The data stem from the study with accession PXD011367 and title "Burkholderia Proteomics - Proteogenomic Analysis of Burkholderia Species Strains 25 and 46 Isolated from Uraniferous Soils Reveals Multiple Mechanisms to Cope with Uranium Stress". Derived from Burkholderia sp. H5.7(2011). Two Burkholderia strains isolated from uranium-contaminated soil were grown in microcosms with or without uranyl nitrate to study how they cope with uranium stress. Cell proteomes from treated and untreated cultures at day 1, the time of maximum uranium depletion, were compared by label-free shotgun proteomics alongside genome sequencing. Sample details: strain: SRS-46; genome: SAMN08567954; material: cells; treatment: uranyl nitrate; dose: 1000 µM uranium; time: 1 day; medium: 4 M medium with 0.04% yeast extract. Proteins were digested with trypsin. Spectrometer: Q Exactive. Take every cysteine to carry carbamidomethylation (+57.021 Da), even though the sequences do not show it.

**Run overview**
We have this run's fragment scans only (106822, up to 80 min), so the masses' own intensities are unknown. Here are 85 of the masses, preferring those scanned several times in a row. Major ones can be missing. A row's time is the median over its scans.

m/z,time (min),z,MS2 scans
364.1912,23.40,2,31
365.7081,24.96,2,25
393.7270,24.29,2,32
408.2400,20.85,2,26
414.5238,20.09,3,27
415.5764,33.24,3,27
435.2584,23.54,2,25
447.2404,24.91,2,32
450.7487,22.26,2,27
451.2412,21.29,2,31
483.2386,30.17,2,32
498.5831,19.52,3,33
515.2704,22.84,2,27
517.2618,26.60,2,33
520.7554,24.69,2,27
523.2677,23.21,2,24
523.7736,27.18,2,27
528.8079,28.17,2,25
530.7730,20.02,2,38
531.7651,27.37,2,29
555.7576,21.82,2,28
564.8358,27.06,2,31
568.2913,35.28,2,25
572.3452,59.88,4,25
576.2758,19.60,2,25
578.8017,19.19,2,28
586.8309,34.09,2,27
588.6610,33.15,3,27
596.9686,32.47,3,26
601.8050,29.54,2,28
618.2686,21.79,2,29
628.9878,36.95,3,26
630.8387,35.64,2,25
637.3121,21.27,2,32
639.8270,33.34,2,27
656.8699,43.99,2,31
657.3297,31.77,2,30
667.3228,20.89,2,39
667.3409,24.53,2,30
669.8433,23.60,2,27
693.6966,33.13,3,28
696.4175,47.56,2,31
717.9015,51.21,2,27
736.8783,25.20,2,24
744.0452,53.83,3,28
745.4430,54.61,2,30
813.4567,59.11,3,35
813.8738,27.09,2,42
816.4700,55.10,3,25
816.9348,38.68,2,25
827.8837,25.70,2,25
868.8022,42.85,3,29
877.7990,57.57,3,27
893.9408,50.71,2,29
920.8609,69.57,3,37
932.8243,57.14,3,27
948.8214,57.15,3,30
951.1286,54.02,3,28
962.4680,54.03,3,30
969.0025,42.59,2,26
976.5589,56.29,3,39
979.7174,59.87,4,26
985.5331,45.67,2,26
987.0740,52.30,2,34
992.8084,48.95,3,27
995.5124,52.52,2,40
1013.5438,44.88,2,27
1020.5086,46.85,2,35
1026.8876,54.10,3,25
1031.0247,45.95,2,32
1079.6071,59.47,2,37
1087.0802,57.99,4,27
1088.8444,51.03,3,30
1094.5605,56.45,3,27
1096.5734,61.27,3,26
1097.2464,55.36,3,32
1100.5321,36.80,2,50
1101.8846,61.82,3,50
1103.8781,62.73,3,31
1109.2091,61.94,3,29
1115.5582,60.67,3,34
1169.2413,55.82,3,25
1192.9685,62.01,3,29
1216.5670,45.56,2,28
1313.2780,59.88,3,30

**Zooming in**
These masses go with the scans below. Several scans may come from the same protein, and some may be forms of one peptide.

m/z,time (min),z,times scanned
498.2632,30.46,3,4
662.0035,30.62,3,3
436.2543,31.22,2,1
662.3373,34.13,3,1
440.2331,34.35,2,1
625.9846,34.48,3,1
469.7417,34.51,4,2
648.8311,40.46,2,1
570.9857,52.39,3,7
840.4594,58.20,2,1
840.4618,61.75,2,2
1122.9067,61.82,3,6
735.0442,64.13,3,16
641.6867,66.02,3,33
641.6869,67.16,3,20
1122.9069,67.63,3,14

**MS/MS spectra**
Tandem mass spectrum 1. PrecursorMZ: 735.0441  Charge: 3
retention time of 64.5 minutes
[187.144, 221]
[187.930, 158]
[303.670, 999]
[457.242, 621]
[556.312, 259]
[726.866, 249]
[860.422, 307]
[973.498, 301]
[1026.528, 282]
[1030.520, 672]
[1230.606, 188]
Best match: WRETSLSLGFENQVVFYK
Assignment confidence: probable, 90%
Source protein: Inclusion body protein (VL15_37215, A0A0J5W9U9, Burkholderia cepacia)
Matched peaks: 457.24 (y3), 556.31 (y4), 860.42 (b7), 973.50 (b8), 1026.53 (y8), 1030.52 (b9), 1230.61 (y10)

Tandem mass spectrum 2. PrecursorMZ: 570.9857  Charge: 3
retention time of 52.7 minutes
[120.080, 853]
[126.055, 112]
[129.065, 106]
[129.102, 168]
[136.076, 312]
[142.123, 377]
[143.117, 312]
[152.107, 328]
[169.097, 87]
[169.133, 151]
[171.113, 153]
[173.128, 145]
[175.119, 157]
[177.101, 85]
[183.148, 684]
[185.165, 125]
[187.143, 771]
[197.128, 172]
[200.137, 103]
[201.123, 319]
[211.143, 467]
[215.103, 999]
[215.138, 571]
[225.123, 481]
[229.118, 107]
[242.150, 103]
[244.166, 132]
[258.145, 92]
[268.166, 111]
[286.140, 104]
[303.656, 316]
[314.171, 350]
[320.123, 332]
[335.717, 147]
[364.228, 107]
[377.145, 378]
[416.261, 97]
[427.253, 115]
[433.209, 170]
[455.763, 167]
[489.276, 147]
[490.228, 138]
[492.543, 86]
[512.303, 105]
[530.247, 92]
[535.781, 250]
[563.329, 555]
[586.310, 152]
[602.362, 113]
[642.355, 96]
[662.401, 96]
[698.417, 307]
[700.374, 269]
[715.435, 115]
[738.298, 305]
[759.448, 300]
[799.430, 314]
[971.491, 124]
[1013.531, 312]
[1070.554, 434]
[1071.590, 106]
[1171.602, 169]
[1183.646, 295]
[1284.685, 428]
Best match: no confident match

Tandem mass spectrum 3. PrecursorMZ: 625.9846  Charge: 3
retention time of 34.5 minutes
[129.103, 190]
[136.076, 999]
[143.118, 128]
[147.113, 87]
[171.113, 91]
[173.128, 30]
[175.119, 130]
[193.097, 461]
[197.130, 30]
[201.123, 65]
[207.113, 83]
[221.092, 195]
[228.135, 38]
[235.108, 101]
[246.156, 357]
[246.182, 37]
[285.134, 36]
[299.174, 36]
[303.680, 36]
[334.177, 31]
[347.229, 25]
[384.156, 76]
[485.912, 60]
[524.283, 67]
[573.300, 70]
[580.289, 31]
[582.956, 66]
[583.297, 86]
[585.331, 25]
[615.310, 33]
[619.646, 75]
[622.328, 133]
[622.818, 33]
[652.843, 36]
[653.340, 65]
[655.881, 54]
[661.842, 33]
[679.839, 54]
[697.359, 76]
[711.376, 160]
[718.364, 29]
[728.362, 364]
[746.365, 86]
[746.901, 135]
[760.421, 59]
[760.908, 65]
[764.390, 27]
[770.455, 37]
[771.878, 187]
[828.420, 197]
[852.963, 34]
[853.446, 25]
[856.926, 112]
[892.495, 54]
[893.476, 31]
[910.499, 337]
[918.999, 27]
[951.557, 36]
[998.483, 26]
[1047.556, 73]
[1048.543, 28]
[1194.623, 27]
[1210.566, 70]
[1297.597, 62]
Best match: GYYAVQFHPEVTHTVK
Assignment confidence: secure, 99%
Source protein: GMP synthase [glutamine-hydrolyzing] (guaA, A0ABD4E8I3, Burkholderia ubonensis)
Matched peaks: 129.10 (y1-H2O), 136.08 (Y immonium), 143.12 (internal AV-CO), 147.11 (y1), 171.11 (internal AV), 173.13 (internal VT-CO), 193.10 (a2), 201.12 (internal VT), 207.11 (internal YA-CO), 221.09 (b2), 228.14 (internal VQ), 235.11 (internal YA), 246.18 (y2), 285.13 (internal FH), 299.17 (internal AVQ), 334.18 (internal YAV), 347.23 (y3), 384.16 (b3), 524.28 (y9^2+), 585.33 (y5), 652.84 (y11-H2O^2+), 653.34 (y11-NH3^2+), 661.84 (y11^2+), 711.38 (y12^2+), 746.90 (y13^2+), 892.50 (y8-H2O), 893.48 (y8-NH3), 910.50 (y8), 1047.56 (y9), 1194.62 (y10)

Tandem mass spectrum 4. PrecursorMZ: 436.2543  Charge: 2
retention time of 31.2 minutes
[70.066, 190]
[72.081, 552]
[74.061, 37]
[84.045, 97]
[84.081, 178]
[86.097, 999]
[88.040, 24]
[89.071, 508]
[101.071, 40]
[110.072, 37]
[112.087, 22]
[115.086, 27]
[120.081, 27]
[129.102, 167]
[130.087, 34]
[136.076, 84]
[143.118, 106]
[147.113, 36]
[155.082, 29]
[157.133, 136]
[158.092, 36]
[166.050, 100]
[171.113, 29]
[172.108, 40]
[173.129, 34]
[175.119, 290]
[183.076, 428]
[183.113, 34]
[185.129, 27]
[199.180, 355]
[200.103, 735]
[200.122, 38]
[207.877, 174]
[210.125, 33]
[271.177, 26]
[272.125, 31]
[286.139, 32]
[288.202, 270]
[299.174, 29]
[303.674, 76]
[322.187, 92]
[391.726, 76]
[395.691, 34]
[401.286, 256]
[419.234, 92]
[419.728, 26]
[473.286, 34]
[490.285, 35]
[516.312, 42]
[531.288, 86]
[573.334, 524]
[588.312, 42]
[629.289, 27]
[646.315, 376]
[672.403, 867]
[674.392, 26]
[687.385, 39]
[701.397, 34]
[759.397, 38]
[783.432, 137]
Best match: AQVGDLIR
Assignment confidence: secure, 99%
Source protein: Inclusion body protein (VL15_37215, A0A0J5W9U9, Burkholderia cepacia)
Matched peaks: 72.08 (V immonium), 84.05 (Q-NH3 immonium), 86.10 (L/I immonium), 88.04 (D immonium), 101.07 (Q immonium), 112.09 (R-NH3 immonium), 158.09 (y1-NH3), 172.11 (a2), 175.12 (y1), 183.08 (b2-NH3), 200.10 (b2), 271.18 (a3), 272.13 (internal VGD), 286.14 (internal GDL), 288.20 (y2), 299.17 (b3), 391.73 (y7-H2O^2+), 401.29 (y3), 516.31 (y4), 573.33 (y5), 672.40 (y6), 783.43 (y7-NH3)

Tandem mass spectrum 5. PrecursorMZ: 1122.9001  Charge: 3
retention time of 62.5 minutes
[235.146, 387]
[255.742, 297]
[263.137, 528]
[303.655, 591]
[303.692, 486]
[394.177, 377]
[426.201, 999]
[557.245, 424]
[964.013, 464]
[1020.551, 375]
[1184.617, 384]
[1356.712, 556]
Best match: YVYMVTNQDNVISGQAGGELDLKAQVGDLIR
Assignment confidence: uncertain, 60%
Other possibilities: something else (uncertain, 40%)
Source protein: Inclusion body protein (VL15_37215, A0A0J5W9U9, Burkholderia cepacia), if the peptide is right
Matched peaks: 235.15 (a2), 263.14 (b2), 394.18 (internal VYM), 426.20 (b3), 557.25 (b4), 964.01 (y19^2+), 1020.55 (y20^2+), 1184.62 (y23^2+)

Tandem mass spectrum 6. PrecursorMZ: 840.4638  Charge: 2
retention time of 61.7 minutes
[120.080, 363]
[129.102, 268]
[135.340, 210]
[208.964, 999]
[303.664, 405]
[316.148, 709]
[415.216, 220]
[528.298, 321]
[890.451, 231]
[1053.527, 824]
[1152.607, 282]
Best match: VTDVLVSFDTETILK
Assignment confidence: probable, 90%
Source protein: Inclusion body protein (VL15_37215, A0A0J5W9U9, Burkholderia cepacia)
Matched peaks: 120.08 (F immonium), 129.10 (y1-H2O), 316.15 (b3), 415.22 (b4), 528.30 (b5), 1152.61 (y10)

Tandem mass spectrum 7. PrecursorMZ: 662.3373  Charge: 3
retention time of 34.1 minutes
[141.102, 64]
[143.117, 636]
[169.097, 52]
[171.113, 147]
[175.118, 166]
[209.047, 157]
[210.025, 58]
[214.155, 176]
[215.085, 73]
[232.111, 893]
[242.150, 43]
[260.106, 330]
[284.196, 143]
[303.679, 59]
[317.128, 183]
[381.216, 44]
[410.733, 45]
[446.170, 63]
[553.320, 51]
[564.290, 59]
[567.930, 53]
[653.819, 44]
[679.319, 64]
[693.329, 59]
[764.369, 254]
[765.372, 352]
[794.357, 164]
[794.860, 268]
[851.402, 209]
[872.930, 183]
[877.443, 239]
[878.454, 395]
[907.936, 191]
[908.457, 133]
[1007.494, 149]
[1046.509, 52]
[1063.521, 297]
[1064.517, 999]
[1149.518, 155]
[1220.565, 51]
Best match: unassigned

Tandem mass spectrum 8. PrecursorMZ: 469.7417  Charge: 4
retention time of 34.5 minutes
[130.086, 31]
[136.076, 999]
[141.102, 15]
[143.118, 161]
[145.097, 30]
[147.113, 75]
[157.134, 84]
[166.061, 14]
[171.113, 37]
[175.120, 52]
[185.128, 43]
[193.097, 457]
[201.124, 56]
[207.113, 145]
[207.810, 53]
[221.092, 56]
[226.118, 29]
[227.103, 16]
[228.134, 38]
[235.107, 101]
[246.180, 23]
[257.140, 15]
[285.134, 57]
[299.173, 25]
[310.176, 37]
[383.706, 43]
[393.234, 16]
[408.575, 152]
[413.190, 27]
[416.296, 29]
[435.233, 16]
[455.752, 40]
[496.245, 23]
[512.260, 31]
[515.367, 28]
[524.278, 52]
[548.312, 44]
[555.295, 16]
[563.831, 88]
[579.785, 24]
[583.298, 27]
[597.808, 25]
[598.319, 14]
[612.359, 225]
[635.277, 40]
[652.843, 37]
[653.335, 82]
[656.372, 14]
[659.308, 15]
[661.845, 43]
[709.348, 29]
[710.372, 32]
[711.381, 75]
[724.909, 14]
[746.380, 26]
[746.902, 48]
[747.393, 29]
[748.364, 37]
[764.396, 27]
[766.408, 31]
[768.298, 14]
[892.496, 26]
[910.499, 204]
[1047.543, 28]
The same neutral mass as scan 3, at another charge and at about the same time. Shared peaks include scan 3's y1, y2, y8, y9, y9^2+, y11^2+, y12^2+ and y13^2+.
Best match: GYYAVQFHPEVTHTVK
Assignment confidence: secure, 99%
Source protein: GMP synthase [glutamine-hydrolyzing] (guaA, A0ABD4E8I3, Burkholderia ubonensis)
Matched peaks: 130.09 (y1-NH3), 136.08 (Y immonium), 143.12 (internal AV-CO), 147.11 (y1), 171.11 (internal AV), 193.10 (a2), 201.12 (internal VT), 207.11 (internal YA-CO), 221.09 (b2), 227.10 (internal PE), 228.13 (internal VQ), 235.11 (internal YA), 246.18 (y2), 257.14 (internal FH-CO), 285.13 (internal FH), 299.17 (internal AVQ), 413.19 (internal QFH), 455.75 (y8^2+), 512.26 (internal VQFH), 524.28 (y9^2+), 597.81 (y10^2+), 652.84 (y11-H2O^2+), 653.34 (y11-NH3^2+), 661.85 (y11^2+), 711.38 (y12^2+), 746.90 (y13^2+), 892.50 (y8-H2O), 910.50 (y8), 1047.54 (y9)

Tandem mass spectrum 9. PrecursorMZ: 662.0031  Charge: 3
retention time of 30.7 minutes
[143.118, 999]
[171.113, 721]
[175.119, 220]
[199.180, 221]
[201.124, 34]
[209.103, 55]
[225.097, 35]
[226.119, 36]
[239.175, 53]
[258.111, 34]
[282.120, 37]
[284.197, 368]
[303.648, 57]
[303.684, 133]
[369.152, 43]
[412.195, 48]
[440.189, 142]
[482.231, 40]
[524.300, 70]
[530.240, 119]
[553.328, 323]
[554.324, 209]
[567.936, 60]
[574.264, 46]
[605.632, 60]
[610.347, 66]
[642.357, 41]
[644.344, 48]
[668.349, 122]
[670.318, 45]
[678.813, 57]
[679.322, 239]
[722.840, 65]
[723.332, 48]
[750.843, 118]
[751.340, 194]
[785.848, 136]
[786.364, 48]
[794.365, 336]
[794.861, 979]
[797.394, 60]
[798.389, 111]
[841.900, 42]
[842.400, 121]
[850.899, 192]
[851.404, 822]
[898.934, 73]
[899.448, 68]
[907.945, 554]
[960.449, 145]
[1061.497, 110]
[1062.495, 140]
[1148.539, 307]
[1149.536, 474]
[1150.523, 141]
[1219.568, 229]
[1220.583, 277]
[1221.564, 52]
Best match: AVILSGSHASTYEDHQLR
Assignment confidence: secure, 99%
Source protein: GMP synthase [glutamine-hydrolyzing] (guaA, A0ABD4E8I3, Burkholderia ubonensis)
Matched peaks: 143.12 (a2), 171.11 (b2), 175.12 (y1), 201.12 (internal LS), 209.10 (internal HA), 225.10 (internal SH), 282.12 (internal GSH), 284.20 (b3), 369.15 (internal SGSH), 553.33 (y4), 610.35 (b7-H2O), 668.35 (y5), 670.32 (y11-NH3^2+), 678.81 (y11^2+), 750.84 (y13^2+), 751.34 (y13^2+ iso1), 785.85 (y14-NH3^2+), 794.37 (y14^2+), 797.39 (y6), 841.90 (y15-H2O^2+), 842.40 (y15-NH3^2+), 850.90 (y15^2+), 898.93 (y16-NH3^2+), 960.45 (y7), 1061.50 (y8), 1062.50 (y8 iso1), 1148.54 (y9), 1219.57 (y10)

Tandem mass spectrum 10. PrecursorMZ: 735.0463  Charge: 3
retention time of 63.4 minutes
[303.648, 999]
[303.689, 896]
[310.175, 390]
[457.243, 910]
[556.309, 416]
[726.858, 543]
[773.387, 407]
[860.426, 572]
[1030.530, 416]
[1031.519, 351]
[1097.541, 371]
The same precursor as scan 1. The peaks in common include scan 1's b7, b9, y3 and y4.
Best match: WRETSLSLGFENQVVFYK
Assignment confidence: probable, 90%
Source protein: Inclusion body protein (VL15_37215, A0A0J5W9U9, Burkholderia cepacia)
Matched peaks: 310.18 (y2), 457.24 (y3), 556.31 (y4), 773.39 (b6), 860.43 (b7), 1030.53 (b9)

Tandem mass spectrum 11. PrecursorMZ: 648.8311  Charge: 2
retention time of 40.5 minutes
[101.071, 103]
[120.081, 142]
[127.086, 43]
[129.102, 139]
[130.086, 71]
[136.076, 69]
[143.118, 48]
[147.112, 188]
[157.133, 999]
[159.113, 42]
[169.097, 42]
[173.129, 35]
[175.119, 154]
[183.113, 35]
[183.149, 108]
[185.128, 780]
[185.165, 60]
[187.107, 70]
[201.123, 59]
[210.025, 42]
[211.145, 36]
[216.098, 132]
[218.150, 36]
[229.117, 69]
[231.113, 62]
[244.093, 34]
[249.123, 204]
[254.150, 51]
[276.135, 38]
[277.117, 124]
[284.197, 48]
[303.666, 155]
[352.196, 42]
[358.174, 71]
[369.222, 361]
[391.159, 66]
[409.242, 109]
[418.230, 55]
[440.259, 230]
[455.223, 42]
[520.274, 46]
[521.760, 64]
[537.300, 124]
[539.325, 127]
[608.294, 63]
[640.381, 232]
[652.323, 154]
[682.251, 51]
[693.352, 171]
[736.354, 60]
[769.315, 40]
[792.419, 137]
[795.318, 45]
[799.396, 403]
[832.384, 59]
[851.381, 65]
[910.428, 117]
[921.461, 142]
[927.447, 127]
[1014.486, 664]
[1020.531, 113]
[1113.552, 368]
Best match: EFVEVFQAEAK
Assignment confidence: secure, 99%
Source protein: GMP synthase [glutamine-hydrolyzing] (guaA, A0ABD4E8I3, Burkholderia ubonensis)
Matched peaks: 101.07 (Q immonium), 120.08 (F immonium), 129.10 (y1-H2O), 130.09 (y1-NH3), 147.11 (y1), 201.12 (y2-NH3), 218.15 (y2), 249.12 (a2), 277.12 (b2), 358.17 (b3-H2O), 418.23 (y4), 693.35 (y6), 792.42 (y7), 921.46 (y8), 1020.53 (y9)
Probably co-isolated: AIVSQFDQYVK/2 at m/z 649.34, with 185.13 (b2), 284.20 (b3), 409.24 (y3), 537.30 (y4), 652.32 (y5), 799.40 (y6), 927.45 (y7), 1014.49 (y8), 1113.55 (y9)

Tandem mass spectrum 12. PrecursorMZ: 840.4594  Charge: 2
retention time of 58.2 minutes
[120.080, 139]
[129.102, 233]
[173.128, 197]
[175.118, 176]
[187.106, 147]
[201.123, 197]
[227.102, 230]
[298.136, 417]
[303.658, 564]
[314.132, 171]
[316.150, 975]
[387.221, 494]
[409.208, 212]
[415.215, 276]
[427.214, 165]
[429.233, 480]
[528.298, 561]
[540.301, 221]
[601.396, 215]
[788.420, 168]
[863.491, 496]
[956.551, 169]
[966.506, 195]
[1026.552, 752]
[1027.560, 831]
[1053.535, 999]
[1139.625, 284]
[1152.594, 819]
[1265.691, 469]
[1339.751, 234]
Same precursor as scan 6, but 4 min earlier. The peaks in common include scan 6's b3, b4, b5 and y10.
Best match: VTDVLVSFDTETILK
Assignment confidence: probable, 90%
Source protein: Inclusion body protein (VL15_37215, A0A0J5W9U9, Burkholderia cepacia)
Matched peaks: 120.08 (F immonium), 129.10 (y1-H2O), 173.13 (a2), 187.11 (internal VS), 201.12 (b2), 298.14 (b3-H2O), 316.15 (b3), 387.22 (a4), 415.22 (b4), 429.23 (internal TDVL), 528.30 (b5), 966.51 (y8), 1053.54 (y9), 1152.59 (y10), 1265.69 (y11)
Probably co-isolated: IPESLLYFDSLLLR/2 at m/z 839.97, with 175.12 (y1), 427.21 (b4), 540.30 (b5), 601.40 (y5), 863.49 (y7), 1026.55 (y8), 1339.75 (y11)

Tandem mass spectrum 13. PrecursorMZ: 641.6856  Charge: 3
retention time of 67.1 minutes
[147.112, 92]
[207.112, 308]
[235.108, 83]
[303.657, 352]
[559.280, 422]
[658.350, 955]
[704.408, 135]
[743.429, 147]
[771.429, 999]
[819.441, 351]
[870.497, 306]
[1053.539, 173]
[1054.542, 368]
Against scan 6, this peptide measures about 243.12 Da heavier. Moved by the same mass: scan 6's b3 to 559.28 (b5 here), b4 to 658.35 (b6 here), b5 to 771.43 (b7 here).
Best match: SRVTDVLVSFDTETILK
Assignment confidence: probable, 90%
Source protein: Inclusion body protein (VL15_37215, A0A0J5W9U9, Burkholderia cepacia)
Matched peaks: 147.11 (y1), 207.11 (internal SF-CO), 235.11 (internal SF), 559.28 (b5), 658.35 (b6), 704.41 (y6), 771.43 (b7), 819.44 (y7), 870.50 (b8), 1053.54 (y9)

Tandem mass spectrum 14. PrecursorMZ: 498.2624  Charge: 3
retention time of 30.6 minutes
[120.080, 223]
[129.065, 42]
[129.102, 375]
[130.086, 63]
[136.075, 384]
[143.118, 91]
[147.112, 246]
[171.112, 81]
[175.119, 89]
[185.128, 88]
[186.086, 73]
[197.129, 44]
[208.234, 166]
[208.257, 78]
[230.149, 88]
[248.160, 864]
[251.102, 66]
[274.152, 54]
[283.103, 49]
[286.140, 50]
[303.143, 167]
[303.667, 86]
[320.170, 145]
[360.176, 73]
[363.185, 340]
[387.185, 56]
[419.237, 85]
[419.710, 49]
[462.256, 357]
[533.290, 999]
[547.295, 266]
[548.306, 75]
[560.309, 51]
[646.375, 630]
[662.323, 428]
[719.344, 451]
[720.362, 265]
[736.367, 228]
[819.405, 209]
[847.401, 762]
Best match: unknown

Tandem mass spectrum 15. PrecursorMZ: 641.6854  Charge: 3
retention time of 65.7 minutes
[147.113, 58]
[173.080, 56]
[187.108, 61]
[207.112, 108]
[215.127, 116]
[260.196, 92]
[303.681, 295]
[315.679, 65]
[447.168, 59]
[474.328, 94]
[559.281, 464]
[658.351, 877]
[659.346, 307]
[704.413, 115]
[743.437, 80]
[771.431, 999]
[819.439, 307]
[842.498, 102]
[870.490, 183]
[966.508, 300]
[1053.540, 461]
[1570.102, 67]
The same precursor as scan 13. Recurring here: scan 13's b5, b6, b7, b8, y1, y6, y7 and y9.
Best match: SRVTDVLVSFDTETILK
Assignment confidence: secure, 99%
Source protein: Inclusion body protein (VL15_37215, A0A0J5W9U9, Burkholderia cepacia)
Matched peaks: 147.11 (y1), 187.11 (internal VS), 260.20 (y2), 447.17 (internal DTET), 474.33 (y4), 559.28 (b5), 658.35 (b6), 704.41 (y6), 743.44 (a7), 771.43 (b7), 819.44 (y7), 870.49 (b8), 966.51 (y8), 1053.54 (y9)

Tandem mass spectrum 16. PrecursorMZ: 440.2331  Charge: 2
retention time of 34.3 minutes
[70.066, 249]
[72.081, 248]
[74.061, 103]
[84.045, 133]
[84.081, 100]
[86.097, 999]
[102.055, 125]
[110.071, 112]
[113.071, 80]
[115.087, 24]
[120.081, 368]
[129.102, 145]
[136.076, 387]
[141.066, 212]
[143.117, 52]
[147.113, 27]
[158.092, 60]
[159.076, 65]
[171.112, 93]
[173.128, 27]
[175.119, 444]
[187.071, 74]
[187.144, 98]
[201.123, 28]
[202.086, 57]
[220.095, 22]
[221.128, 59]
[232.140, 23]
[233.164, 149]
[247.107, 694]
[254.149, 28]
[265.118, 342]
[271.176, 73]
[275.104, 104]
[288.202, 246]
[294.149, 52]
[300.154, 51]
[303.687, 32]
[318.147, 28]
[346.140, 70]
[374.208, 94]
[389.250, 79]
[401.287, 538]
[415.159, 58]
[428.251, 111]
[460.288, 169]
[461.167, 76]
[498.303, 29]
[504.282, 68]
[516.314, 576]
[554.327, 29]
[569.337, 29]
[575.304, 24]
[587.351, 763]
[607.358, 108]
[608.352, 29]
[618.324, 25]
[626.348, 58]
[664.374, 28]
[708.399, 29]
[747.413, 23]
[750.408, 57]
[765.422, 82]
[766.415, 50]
Best match: EYADLLR
Assignment confidence: secure, 99%
Source protein: GMP synthase [glutamine-hydrolyzing] (guaA, A0ABD4E8I3, Burkholderia ubonensis)
Matched peaks: 84.05 (E-H2O immonium), 86.10 (L/I immonium), 102.06 (a1), 136.08 (Y immonium), 158.09 (y1-NH3), 159.08 (internal AD-CO), 175.12 (y1), 187.07 (internal AD), 265.12 (a2), 271.18 (y2-NH3), 275.10 (b2-H2O), 288.20 (y2), 300.15 (internal ADL), 346.14 (b3-H2O), 401.29 (y3), 461.17 (b4-H2O), 498.30 (y4-H2O), 516.31 (y4), 569.34 (y5-H2O), 587.35 (y5), 750.41 (y6)

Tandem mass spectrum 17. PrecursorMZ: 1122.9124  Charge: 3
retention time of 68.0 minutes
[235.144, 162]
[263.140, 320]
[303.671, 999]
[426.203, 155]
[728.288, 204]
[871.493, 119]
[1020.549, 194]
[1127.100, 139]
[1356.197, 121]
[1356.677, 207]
Best match: YVYMVTNQDNVISGQAGGELDLKAQVGDLIR
Assignment confidence: uncertain, 60%
Other possibilities: something else (uncertain, 40%)
Source protein: Inclusion body protein (VL15_37215, A0A0J5W9U9, Burkholderia cepacia), if the peptide is right
Matched peaks: 235.14 (a2), 263.14 (b2), 426.20 (b3), 871.49 (y8), 1020.55 (y20^2+), 1127.10 (y22^2+), 1356.20 (y26^2+)

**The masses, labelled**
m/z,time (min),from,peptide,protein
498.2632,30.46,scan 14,not assigned,-
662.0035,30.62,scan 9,AVILSGSHASTYEDHQLR,guaA
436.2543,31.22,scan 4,AQVGDLIR,Inclusion body protein (A0A0J5W9U9)
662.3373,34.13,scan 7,not assigned,-
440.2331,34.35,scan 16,EYADLLR,guaA
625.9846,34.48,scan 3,GYYAVQFHPEVTHTVK,guaA
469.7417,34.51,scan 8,GYYAVQFHPEVTHTVK,guaA
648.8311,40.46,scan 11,EFVEVFQAEAK,guaA
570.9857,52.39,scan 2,not assigned,-
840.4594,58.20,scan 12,VTDVLVSFDTETILK,Inclusion body protein (A0A0J5W9U9)
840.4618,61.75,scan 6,VTDVLVSFDTETILK,Inclusion body protein (A0A0J5W9U9)
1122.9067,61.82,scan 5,YVYMVTNQDNVISGQAGGELDLKAQVGDLIR (uncertain),"Inclusion body protein (A0A0J5W9U9), if the peptide is right"
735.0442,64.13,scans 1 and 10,WRETSLSLGFENQVVFYK,Inclusion body protein (A0A0J5W9U9)
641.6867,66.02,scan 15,SRVTDVLVSFDTETILK,Inclusion body protein (A0A0J5W9U9)
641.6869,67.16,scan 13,SRVTDVLVSFDTETILK,Inclusion body protein (A0A0J5W9U9)
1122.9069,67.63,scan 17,YVYMVTNQDNVISGQAGGELDLKAQVGDLIR (uncertain),"Inclusion body protein (A0A0J5W9U9), if the peptide is right"

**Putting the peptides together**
- Scans 1, 4, 6, 10, 12, 13 and 15: 4 peptides of Inclusion body protein (VL15_37215, A0A0J5W9U9, Burkholderia cepacia). These scans cover residues 2-18 and 60-85 of its 167 residues. Scans 5 and 17 may belong here too.
- Scans 3, 8, 9, 11 and 16: 4 peptides of GMP synthase [glutamine-hydrolyzing] (guaA, A0ABD4E8I3, Burkholderia ubonensis). These scans cover residues 48-65, 169-184, 309-319 and 414-420 of its 539 residues.